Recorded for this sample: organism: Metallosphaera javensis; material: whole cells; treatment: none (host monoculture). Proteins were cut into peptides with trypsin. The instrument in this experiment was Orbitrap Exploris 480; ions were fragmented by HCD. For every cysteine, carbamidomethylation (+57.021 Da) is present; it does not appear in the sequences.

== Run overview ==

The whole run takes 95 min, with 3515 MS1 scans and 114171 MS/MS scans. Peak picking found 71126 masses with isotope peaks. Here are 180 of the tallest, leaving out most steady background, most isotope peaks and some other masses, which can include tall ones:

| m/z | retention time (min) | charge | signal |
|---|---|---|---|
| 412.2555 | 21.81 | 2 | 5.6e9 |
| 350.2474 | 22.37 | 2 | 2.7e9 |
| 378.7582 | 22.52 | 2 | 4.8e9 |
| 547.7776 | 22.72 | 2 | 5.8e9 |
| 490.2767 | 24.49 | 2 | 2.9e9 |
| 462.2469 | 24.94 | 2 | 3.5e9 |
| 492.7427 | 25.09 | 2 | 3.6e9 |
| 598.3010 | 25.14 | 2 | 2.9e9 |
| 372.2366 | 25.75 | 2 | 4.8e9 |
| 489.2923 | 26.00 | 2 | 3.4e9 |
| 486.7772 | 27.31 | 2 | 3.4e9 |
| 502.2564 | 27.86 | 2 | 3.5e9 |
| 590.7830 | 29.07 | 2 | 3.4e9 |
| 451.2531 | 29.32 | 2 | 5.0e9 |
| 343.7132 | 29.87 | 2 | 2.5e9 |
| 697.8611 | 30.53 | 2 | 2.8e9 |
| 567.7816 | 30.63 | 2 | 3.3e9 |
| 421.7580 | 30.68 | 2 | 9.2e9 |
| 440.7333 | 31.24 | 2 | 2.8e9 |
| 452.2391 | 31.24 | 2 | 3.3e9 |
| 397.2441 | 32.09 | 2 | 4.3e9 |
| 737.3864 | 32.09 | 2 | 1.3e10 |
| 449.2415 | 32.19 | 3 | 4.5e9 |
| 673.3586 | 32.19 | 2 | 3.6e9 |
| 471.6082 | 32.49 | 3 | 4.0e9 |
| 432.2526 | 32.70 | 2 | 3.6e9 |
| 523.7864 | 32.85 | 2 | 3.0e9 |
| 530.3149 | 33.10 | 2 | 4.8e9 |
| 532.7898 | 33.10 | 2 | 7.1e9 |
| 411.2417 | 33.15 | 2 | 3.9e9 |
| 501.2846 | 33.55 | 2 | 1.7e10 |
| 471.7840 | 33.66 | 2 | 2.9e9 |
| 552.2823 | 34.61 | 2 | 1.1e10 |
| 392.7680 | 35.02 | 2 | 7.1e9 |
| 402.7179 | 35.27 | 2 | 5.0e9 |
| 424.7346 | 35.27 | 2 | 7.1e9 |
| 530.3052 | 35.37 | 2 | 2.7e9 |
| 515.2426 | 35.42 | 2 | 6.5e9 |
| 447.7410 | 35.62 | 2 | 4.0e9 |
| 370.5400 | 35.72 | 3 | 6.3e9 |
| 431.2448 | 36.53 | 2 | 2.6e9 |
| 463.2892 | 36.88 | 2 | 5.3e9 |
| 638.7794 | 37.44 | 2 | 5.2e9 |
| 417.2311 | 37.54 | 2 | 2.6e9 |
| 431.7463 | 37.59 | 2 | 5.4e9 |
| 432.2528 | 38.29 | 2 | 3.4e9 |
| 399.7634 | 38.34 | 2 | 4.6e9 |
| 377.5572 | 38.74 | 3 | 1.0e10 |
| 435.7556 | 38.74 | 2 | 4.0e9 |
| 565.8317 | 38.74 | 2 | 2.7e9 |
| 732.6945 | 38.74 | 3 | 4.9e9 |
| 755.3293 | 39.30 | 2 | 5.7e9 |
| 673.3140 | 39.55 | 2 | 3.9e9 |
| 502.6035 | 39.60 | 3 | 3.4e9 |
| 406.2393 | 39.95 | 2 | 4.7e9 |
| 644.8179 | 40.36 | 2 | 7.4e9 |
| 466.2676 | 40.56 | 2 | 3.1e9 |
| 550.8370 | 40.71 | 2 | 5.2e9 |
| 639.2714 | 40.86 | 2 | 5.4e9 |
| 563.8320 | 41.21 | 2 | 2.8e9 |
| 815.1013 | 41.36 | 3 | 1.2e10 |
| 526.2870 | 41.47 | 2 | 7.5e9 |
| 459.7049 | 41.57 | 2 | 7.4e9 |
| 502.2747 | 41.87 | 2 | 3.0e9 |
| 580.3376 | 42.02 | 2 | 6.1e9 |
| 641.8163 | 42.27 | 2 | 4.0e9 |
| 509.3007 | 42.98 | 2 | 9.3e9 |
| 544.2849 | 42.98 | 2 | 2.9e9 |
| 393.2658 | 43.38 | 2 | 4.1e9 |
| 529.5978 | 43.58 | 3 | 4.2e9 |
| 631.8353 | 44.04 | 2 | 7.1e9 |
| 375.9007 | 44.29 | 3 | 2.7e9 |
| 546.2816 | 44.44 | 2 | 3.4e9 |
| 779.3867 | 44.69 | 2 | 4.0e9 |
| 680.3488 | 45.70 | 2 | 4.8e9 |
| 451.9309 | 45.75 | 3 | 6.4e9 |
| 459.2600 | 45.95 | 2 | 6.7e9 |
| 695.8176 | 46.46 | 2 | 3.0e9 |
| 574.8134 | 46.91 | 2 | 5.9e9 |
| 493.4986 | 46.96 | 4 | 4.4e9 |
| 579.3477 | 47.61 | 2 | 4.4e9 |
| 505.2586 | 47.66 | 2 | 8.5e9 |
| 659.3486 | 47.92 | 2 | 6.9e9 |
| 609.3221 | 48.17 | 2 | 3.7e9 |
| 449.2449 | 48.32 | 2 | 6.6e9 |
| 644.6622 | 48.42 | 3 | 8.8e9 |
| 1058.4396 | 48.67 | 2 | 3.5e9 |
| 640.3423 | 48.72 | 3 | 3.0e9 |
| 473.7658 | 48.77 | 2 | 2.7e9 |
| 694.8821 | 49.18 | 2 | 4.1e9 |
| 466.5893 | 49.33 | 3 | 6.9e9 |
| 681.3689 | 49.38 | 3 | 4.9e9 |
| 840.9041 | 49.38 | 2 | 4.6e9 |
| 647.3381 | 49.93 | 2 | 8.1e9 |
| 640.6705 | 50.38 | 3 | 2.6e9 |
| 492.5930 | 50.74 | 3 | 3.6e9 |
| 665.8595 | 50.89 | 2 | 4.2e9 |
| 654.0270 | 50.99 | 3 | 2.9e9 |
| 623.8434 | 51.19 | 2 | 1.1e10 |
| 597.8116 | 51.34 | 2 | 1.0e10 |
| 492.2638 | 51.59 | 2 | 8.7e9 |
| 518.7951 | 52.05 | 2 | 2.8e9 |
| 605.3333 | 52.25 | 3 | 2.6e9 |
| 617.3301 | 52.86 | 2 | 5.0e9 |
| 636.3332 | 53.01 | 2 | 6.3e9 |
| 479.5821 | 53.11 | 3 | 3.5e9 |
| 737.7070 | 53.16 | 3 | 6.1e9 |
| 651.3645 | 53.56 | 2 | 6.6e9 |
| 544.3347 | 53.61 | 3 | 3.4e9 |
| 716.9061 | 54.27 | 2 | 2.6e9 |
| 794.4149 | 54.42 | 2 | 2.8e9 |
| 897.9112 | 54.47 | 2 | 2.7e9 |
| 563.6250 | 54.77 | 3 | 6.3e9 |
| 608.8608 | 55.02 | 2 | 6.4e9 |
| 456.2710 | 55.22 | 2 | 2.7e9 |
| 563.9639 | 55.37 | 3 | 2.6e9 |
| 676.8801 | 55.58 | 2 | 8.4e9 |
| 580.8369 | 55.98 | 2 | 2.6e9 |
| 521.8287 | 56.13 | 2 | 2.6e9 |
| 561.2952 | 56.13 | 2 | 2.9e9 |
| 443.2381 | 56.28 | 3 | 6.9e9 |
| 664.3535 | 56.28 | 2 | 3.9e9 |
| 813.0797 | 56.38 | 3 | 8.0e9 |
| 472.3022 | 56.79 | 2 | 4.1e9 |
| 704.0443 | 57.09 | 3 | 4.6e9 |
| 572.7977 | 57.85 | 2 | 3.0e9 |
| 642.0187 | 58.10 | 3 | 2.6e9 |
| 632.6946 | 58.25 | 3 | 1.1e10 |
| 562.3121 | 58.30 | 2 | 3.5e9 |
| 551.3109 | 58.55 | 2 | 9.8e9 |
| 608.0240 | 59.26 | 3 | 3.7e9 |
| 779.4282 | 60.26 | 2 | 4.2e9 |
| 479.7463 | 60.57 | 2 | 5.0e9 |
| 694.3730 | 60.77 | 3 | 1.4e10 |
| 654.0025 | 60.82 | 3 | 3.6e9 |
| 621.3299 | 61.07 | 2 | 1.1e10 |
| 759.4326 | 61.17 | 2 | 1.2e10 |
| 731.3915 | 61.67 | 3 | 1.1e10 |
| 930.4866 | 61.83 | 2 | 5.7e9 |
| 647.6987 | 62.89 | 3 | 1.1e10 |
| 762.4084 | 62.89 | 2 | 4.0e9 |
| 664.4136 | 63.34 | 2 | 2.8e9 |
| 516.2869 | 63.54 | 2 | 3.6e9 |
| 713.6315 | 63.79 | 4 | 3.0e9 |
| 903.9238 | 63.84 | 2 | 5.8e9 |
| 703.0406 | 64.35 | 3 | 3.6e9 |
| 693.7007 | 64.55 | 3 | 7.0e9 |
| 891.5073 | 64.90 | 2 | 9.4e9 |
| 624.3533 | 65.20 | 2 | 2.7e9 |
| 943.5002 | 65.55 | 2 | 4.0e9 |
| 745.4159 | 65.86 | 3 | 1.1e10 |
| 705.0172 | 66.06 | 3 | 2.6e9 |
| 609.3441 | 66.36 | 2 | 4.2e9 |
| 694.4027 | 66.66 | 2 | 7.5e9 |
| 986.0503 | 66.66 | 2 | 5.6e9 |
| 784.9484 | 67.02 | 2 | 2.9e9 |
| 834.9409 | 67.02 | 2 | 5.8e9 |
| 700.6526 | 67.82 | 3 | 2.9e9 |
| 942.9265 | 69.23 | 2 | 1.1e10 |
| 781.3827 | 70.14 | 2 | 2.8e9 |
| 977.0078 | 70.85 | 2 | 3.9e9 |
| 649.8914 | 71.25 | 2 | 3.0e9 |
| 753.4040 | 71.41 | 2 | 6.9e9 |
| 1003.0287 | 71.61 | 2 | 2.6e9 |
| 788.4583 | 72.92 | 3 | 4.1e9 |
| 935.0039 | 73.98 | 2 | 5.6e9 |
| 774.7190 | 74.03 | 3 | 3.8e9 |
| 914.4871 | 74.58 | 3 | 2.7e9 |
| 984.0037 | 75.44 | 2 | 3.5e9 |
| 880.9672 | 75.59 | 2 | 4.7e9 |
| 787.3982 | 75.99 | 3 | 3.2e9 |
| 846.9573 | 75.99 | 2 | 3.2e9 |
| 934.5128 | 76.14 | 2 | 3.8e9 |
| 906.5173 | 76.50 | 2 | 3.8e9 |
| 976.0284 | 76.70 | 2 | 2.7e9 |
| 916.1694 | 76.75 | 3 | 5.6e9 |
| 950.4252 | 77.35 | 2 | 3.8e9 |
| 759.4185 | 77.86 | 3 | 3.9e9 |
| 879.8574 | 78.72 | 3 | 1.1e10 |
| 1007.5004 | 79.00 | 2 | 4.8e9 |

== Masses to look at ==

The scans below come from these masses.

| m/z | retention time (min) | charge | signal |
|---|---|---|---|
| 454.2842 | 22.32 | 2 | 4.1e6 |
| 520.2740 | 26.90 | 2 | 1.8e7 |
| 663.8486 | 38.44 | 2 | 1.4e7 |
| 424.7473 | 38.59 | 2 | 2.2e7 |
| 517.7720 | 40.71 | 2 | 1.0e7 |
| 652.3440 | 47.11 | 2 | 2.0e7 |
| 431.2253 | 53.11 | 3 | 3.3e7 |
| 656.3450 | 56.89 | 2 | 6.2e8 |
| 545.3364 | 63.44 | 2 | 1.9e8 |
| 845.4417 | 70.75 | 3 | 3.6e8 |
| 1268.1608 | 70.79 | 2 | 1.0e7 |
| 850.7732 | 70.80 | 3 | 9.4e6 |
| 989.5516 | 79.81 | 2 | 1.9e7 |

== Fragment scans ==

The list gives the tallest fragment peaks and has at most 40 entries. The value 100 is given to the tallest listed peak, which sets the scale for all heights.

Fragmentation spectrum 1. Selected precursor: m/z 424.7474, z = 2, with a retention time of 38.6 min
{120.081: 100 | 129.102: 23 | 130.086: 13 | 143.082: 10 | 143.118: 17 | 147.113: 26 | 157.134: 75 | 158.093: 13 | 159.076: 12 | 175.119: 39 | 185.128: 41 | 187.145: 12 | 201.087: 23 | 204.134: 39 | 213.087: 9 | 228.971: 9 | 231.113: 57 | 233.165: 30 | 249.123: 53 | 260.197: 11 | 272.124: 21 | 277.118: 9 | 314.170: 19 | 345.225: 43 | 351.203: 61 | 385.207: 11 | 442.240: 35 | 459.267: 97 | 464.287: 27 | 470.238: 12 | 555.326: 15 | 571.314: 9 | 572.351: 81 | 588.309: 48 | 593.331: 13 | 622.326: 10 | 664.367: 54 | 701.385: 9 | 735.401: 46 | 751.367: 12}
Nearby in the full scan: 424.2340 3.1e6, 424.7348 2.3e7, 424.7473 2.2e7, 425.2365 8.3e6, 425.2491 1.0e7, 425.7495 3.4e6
Top hit: LAAEIFGK
Assignment confidence: high
Ion assignments: 120.081 is imm. F | 157.134 is a2 | 351.203 is y3 | 664.367 is y6 | 735.401 is y7 | 185.128 is b2 | 204.134 is y2 | 464.287 is y4 | 147.113 is y1 | 201.087 is int AE | 129.102 is y1-H2O | 272.124 is int AAE | 314.170 is int AEI | 130.086 is y1-NH3 | 593.331 is y5 | 385.207 is b4 | 143.082 is int AA

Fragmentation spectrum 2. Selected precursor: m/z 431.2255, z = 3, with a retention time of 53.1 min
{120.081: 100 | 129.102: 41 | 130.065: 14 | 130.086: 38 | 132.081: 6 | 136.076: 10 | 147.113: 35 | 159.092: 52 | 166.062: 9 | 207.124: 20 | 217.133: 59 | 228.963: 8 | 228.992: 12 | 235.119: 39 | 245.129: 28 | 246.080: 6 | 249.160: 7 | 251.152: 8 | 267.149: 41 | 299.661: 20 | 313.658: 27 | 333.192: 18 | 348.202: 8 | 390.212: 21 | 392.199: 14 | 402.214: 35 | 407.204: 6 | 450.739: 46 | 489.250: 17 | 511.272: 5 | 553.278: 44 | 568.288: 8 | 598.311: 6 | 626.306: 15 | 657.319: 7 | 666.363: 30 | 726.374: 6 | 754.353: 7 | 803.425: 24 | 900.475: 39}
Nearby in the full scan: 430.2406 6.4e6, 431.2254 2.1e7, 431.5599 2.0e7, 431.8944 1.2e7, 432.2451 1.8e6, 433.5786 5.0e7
Top hit: PFFPHLYGWK
Assignment confidence: high
Ion assignments: 120.081 is imm. F | 217.133 is a2 | 159.092 is imm. W | 450.739 is y7²⁺ | 553.278 is y4 | 129.102 is y1-H2O | 900.475 is y7 | 235.119 is int PH | 130.086 is y1-NH3 | 147.113 is y1 | 402.214 is y6²⁺ | 666.363 is y5 | 245.129 is b2 | 313.658 is b5²⁺ | 803.425 is y6 | 390.212 is y3 | 207.124 is int PH-CO | 333.192 is y2 | 489.250 is b4 | 626.306 is b5 | 392.199 is b3 | 136.076 is imm. Y | 251.152 is int HL | 348.202 is int PHL | 568.288 is int PHLYG | 598.311 is a5

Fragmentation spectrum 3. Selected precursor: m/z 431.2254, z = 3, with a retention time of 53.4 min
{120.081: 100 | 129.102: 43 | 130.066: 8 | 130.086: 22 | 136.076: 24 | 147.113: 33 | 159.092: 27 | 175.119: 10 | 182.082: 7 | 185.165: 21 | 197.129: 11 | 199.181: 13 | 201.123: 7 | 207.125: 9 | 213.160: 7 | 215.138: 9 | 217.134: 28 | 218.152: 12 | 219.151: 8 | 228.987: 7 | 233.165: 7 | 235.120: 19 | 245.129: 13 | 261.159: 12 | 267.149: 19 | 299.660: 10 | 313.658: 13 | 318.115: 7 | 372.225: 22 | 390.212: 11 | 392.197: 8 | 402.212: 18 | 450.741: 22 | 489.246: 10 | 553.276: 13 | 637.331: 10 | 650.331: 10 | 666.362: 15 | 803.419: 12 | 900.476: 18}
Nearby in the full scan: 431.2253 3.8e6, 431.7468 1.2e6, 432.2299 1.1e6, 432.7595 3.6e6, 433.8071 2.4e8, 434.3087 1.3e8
Same precursor as scan 2 and at about the same time. Shared peaks include scan 2's y1, y3, y4, y5, y6, y6²⁺, y7 and y7²⁺.
Top hit: PFFPHLYGWK
Assignment confidence: high
Ion assignments: 120.081 is imm. F | 129.102 is y1-H2O | 147.113 is y1 | 217.134 is a2 | 159.092 is imm. W | 136.076 is imm. Y | 450.741 is y7²⁺ | 130.086 is y1-NH3 | 235.120 is int PH | 402.212 is y6²⁺ | 900.476 is y7 | 666.362 is y5 | 553.276 is y4 | 245.129 is b2 | 313.658 is b5²⁺ | 803.419 is y6 | 390.212 is y3 | 489.246 is b4 | 207.125 is int PH-CO | 392.197 is b3

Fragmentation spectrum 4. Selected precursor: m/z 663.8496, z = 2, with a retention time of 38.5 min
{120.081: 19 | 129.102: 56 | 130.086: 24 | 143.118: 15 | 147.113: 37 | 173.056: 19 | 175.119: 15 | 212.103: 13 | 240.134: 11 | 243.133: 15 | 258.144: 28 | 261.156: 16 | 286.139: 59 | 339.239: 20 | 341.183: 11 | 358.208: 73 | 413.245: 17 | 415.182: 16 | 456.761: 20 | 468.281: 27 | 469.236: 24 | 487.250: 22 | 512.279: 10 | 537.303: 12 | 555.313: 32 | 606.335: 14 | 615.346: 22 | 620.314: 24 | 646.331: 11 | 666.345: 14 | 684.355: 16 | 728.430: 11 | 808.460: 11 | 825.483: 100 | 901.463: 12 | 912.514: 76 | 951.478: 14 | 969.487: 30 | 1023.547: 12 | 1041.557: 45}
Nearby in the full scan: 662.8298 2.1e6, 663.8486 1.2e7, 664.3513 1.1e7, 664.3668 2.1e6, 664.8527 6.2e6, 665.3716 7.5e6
Top hit: DGLESPLKEPNK
Assignment confidence: high
Ion assignments: 825.483 is y7 | 912.514 is y8 | 358.208 is y3 | 286.139 is b3 | 129.102 is y1-H2O | 1041.557 is y9 | 147.113 is y1 | 969.487 is b9 | 258.144 is a3 | 468.281 is int PLKE | 130.086 is y1-NH3 | 469.236 is y4-H2O | 487.250 is y4 | 615.346 is y5 | 456.761 is y8²⁺ | 339.239 is int PLK | 173.056 is b2 | 413.245 is y7²⁺ | 415.182 is b4 | 261.156 is y2 | 243.133 is int LE | 606.335 is y11²⁺ | 951.478 is b9-H2O | 212.103 is int PN | 1023.547 is y9-H2O | 728.430 is y6 | 808.460 is y7-NH3 | 341.183 is y3-NH3 | 512.279 is y9-H2O²⁺

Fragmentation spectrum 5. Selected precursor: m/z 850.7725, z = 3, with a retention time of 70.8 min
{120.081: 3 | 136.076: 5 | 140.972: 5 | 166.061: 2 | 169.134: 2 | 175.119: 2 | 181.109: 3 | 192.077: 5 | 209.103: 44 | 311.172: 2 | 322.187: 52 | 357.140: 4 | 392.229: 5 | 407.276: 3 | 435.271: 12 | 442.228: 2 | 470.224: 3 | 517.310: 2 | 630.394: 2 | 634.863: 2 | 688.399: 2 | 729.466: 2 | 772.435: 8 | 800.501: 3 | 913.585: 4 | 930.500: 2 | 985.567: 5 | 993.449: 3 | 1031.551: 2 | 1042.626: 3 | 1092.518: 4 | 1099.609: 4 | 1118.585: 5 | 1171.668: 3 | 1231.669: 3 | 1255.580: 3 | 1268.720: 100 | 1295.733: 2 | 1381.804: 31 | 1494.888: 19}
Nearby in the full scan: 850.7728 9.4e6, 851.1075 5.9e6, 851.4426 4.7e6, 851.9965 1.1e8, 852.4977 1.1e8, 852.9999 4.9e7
Top hit: FLM[Oxidation]EHGYVVYPVNPTVTEILGR
Assignment confidence: fairly high
Ion assignments: 985.567 is y9 | 136.076 is imm. Y | 1099.609 is y10 | 1092.518 is b9 | 993.449 is b8 | 1255.580 is b10 | 120.081 is imm. F | 175.119 is y1 | 930.500 is y17-NH3²⁺ | 688.399 is y6 | 1295.733 is y12

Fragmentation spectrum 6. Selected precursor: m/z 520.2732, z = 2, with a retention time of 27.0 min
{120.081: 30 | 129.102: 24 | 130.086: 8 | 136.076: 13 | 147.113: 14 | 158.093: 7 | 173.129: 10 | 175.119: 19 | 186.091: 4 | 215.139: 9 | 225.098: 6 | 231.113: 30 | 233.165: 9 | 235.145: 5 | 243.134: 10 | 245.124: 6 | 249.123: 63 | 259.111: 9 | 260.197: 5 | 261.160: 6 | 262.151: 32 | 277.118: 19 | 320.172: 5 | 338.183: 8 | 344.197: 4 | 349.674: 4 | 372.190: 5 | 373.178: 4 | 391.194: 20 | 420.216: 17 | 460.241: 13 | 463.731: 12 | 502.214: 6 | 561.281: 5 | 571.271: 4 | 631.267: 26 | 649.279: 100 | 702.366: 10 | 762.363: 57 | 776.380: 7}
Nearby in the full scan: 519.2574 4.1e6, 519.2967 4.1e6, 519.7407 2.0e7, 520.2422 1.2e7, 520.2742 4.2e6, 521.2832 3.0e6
Top hit: ISHLEPTDK
Assignment confidence: high
Ion assignments: 129.102 is y1-H2O | 420.216 is y7²⁺ | 147.113 is y1 | 460.241 is y4 | 463.731 is y8²⁺ | 173.129 is a2 | 702.366 is y6 | 130.086 is y1-NH3 | 338.183 is b3 | 320.172 is b3-H2O | 571.271 is y5-H2O

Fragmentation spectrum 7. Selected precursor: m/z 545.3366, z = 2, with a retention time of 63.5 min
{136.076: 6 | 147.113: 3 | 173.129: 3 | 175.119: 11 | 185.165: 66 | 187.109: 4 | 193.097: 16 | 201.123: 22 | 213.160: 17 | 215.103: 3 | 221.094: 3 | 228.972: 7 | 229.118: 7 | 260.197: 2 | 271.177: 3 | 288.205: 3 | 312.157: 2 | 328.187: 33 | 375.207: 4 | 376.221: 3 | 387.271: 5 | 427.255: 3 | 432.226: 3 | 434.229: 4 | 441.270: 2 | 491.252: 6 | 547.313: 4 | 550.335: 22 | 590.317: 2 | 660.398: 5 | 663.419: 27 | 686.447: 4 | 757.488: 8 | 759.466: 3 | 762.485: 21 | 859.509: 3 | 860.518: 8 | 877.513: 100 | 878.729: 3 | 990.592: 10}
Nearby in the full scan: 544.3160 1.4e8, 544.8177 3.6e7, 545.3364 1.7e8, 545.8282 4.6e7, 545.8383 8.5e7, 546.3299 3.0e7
Top hit: VIDVLYVIR
Assignment confidence: high
Ion assignments: 877.513 is y7 | 185.165 is a2 | 328.187 is b3 | 663.419 is y5 | 550.335 is y4 | 201.123 is int ID-CO | 762.485 is y6 | 213.160 is b2 | 175.119 is y1 | 990.592 is y8 | 229.118 is int ID | 136.076 is imm. Y | 491.252 is int DVLY | 387.271 is y3 | 187.109 is int DV-CO | 271.177 is y2-NH3 | 859.509 is y7-H2O | 215.103 is int DV | 427.255 is b4 | 288.205 is y2 | 376.221 is int VLY | 441.270 is int IDVL

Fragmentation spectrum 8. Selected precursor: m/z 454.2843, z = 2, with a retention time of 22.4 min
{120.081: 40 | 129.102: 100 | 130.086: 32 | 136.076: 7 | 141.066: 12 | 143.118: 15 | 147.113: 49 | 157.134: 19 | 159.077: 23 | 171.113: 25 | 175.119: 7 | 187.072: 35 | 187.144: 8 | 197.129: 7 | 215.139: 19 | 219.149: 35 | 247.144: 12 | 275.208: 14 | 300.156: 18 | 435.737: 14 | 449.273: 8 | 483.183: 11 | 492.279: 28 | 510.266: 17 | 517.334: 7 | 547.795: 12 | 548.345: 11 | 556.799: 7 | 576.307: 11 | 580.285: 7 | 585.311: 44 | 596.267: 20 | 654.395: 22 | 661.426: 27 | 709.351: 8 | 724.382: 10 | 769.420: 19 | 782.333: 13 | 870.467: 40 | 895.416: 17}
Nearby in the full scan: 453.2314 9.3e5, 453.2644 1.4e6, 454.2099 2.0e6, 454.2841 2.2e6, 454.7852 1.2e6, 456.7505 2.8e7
Top hit: FVIVSSKK
Assignment confidence: fairly high
Ion assignments: 129.102 is y1-H2O | 147.113 is y1 | 120.081 is imm. F | 219.149 is a2 | 130.086 is y1-NH3 | 661.426 is y6 | 275.208 is y2 | 247.144 is b2 | 548.345 is y5 | 449.273 is y4

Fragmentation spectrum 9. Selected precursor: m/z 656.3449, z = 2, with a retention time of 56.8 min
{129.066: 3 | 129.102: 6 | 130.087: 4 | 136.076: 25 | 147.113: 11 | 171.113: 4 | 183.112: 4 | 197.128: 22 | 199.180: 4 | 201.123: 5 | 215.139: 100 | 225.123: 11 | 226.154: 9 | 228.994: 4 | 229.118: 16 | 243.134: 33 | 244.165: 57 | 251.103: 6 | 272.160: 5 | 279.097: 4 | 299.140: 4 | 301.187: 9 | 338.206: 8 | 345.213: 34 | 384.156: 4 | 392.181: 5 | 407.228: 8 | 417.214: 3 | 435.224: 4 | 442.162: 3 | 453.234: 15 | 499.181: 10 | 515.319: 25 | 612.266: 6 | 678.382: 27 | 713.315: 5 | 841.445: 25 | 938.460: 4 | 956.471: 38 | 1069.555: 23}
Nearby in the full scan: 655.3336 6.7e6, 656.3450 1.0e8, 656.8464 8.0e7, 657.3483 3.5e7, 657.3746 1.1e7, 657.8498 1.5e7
Top hit: ELLDYYGITPK
Assignment confidence: high
Ion assignments: 215.139 is a2 | 244.165 is y2 | 956.471 is y8 | 345.213 is y3 | 243.134 is b2 | 678.382 is y6 | 841.445 is y7 | 515.319 is y5 | 136.076 is imm. Y | 1069.555 is y9 | 229.118 is int LD | 453.234 is b4-H2O | 225.123 is b2-H2O | 147.113 is y1 | 499.181 is int DYYG | 226.154 is y2-H2O | 338.206 is b3-H2O | 251.103 is int DY-CO | 129.102 is y1-H2O | 201.123 is int LD-CO | 272.160 is int GIT | 392.181 is int LDY | 384.156 is int YYG | 435.224 is int YGIT | 130.087 is y1-NH3 | 279.097 is int DY | 171.113 is int GI | 938.460 is y8-H2O | 442.162 is int DYY

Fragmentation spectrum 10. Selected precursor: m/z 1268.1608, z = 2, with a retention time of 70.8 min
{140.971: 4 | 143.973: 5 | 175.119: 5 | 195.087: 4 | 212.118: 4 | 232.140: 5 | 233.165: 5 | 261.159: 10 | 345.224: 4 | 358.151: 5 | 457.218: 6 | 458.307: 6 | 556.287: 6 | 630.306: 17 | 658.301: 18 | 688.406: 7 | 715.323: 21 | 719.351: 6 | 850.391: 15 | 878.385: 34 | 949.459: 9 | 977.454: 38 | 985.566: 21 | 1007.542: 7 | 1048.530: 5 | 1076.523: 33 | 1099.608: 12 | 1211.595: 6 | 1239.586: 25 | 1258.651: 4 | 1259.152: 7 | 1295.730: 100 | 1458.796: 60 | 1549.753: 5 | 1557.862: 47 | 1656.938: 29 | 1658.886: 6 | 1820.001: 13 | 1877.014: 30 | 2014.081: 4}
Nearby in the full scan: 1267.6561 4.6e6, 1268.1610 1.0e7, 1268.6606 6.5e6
Top hit: FLMEHGYVVYPVNPTVTEILGR via the M+1 peak
Assignment confidence: high
Ion assignments: 1295.730 is y12 | 1458.796 is y13 | 1557.862 is y14 | 977.454 is b8 | 878.385 is b7 | 1076.523 is b9 | 1877.014 is y17 | 1656.938 is y15 | 1239.586 is b10 | 715.323 is b6 | 985.566 is y9 | 658.301 is b5 | 630.306 is a5 | 850.391 is a7 | 1820.001 is y16 | 1099.608 is y10 | 261.159 is b2 | 949.459 is a8 | 1007.542 is y18²⁺ | 1259.152 is prec-NH3²⁺ | 458.307 is y4 | 1211.595 is a10 | 457.218 is int HGYV | 233.165 is a2 | 175.119 is y1 | 232.140 is y2 | 1048.530 is a9 | 358.151 is int HGY | 1549.753 is b13 | 195.087 is int HG | 2014.081 is y18 | 345.224 is y3 | 1258.651 is prec-H2O²⁺

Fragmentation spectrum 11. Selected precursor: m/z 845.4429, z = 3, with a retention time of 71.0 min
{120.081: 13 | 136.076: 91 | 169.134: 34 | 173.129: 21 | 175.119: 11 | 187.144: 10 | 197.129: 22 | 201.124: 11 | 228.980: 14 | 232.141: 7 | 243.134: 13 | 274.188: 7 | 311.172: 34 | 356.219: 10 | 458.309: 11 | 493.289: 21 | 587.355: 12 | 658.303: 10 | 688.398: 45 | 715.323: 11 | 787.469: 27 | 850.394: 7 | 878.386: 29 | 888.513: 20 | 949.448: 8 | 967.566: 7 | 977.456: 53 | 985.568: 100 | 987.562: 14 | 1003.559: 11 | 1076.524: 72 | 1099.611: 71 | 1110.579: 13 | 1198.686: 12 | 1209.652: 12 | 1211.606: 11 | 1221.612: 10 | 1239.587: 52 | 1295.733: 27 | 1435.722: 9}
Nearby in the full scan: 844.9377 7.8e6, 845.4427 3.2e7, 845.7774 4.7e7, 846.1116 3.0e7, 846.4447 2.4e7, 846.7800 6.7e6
Relative to scan 5, the neutral mass is about 15.99 Da lighter. Recurring here: that scan's y1, y6, y9, y10 and y12. Moved by the same mass: that scan's b8 to 977.456, b9 to 1076.524, b10 to 1239.587.
Top hit: FLMEHGYVVYPVNPTVTEILGR
Assignment confidence: high
Ion assignments: 985.568 is y9 | 136.076 is imm. Y | 1076.524 is b9 | 1099.611 is y10 | 977.456 is b8 | 1239.587 is b10 | 688.398 is y6 | 311.172 is int PVN | 169.134 is int PV-CO | 878.386 is b7 | 1295.733 is y12 | 787.469 is y7 | 197.129 is int PV | 173.129 is int TV-CO | 493.289 is y9²⁺ | 888.513 is y8 | 120.081 is imm. F | 243.134 is int EI | 1198.686 is y11 | 587.355 is y5 | 458.309 is y4 | 201.124 is int TV | 715.323 is b6 | 175.119 is y1 | 658.303 is b5 | 356.219 is int EIL | 1435.722 is b12 | 850.394 is a7 | 967.566 is y9-H2O | 232.141 is y2

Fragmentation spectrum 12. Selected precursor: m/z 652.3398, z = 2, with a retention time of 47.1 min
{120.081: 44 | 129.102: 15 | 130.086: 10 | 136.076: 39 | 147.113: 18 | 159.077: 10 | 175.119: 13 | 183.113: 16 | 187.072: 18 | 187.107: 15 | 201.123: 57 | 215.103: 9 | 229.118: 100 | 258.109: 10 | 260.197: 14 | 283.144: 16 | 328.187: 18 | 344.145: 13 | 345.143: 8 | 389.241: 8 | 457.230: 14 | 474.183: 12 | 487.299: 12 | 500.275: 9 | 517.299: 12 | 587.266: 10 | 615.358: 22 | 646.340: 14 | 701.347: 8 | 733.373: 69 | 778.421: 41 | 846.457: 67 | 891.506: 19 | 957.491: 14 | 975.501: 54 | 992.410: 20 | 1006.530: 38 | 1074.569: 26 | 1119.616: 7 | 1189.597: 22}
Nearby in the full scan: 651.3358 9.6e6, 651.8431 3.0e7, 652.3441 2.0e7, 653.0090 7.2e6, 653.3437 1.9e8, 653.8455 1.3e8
Top hit: EVDKKEVEEAK
Assignment confidence: low
Ion assignments: 229.118 is b2 | 201.123 is a2 | 147.113 is y1 | 129.102 is y1-H2O | 957.491 is b8 | 344.145 is b3 | 130.086 is y1-NH3

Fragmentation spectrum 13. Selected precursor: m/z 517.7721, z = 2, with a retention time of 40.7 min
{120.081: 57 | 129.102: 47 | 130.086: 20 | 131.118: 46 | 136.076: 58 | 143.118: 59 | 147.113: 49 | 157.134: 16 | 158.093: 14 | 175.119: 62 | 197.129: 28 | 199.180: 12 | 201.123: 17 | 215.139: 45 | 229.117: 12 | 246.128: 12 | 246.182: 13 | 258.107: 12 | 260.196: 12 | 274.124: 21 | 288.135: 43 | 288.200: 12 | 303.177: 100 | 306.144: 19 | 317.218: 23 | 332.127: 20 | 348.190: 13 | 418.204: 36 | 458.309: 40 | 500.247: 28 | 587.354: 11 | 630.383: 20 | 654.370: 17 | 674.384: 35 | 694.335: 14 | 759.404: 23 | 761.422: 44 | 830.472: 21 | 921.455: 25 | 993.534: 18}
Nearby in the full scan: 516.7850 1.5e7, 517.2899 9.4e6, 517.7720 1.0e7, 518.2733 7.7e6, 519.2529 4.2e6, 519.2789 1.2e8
Top hit: LCMEAIAVK
Assignment confidence: high
Ion assignments: 147.113 is y1 | 129.102 is y1-H2O | 761.422 is y7 | 921.455 is y8 | 317.218 is y3 | 274.124 is b2 | 630.383 is y6 | 130.086 is y1-NH3 | 246.182 is y2 | 246.128 is a2

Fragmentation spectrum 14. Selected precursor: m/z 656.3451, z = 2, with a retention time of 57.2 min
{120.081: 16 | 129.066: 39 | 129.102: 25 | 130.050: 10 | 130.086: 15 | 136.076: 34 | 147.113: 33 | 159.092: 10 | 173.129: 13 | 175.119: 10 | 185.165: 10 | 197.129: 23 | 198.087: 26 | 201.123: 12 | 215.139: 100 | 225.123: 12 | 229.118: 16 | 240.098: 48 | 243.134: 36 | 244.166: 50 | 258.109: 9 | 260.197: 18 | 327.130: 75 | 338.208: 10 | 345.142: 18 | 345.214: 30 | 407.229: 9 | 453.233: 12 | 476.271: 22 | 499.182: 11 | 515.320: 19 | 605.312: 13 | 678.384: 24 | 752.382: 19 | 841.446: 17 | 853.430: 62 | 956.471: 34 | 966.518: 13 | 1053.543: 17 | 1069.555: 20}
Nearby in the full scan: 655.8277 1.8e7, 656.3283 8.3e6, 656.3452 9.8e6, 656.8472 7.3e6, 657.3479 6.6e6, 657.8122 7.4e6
Same precursor as scan 9 and at about the same time. The peaks in common include scan 9's y1, y2, y3, y5, y6, y7, y8 and y9.
Top hit: ELLDYYGITPK
Assignment confidence: high
Ion assignments: 215.139 is a2 | 244.166 is y2 | 243.134 is b2 | 136.076 is imm. Y | 956.471 is y8 | 147.113 is y1 | 345.214 is y3 | 129.102 is y1-H2O | 678.384 is y6 | 1069.555 is y9 | 515.320 is y5 | 841.446 is y7 | 229.118 is int LD | 130.086 is y1-NH3 | 225.123 is b2-H2O | 453.233 is b4-H2O | 201.123 is int LD-CO | 499.182 is int DYYG | 338.208 is b3-H2O

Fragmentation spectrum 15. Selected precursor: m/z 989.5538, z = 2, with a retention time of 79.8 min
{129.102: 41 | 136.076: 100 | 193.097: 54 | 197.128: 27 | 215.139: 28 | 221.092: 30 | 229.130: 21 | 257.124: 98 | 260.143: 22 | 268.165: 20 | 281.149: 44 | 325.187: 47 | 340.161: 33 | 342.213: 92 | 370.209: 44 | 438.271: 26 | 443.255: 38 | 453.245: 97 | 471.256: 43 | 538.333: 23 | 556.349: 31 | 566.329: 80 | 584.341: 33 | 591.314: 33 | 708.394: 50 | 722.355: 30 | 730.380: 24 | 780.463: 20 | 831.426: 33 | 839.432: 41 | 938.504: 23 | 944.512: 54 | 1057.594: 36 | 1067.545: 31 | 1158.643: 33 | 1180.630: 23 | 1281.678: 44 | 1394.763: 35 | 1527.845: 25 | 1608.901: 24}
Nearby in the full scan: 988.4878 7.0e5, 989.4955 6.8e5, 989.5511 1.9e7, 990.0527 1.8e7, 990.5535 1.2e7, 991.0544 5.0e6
Top hit: GAAGITILTLEVMKELGYV
Assignment confidence: high
Ion assignments: 136.076 is imm. Y | 257.124 is b4 | 453.245 is b6-H2O | 342.213 is a5 | 566.329 is b7-H2O | 193.097 is int GY-CO | 708.394 is y6 | 370.209 is b5 | 281.149 is y2 | 1281.678 is y11 | 471.256 is b6 | 839.432 is y7 | 1394.763 is y12 | 584.341 is b7 | 556.349 is a7 | 1067.545 is y9 | 221.092 is int GY | 215.139 is int IT | 197.128 is int IT-H2O | 1527.845 is b15 | 1608.901 is y14 | 1180.630 is y10 | 938.504 is y8 | 260.143 is int MK | 229.130 is a4 | 780.463 is b9-H2O

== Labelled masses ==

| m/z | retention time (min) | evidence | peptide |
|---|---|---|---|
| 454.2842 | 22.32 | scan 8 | FVIVSSKK |
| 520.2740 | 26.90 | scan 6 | ISHLEPTDK |
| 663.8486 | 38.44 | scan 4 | DGLESPLKEPNK |
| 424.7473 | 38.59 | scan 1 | LAAEIFGK |
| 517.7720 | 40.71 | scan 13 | LCMEAIAVK |
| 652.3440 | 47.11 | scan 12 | EVDKKEVEEAK (uncertain) |
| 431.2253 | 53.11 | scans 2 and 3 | PFFPHLYGWK |
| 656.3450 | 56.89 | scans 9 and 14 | ELLDYYGITPK |
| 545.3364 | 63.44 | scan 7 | VIDVLYVIR |
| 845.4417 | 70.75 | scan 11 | FLMEHGYVVYPVNPTVTEILGR |
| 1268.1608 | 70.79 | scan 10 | FLMEHGYVVYPVNPTVTEILGR via the M+1 peak |
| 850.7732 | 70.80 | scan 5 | FLM[Oxidation]EHGYVVYPVNPTVTEILGR |
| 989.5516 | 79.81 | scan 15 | GAAGITILTLEVMKELGYV |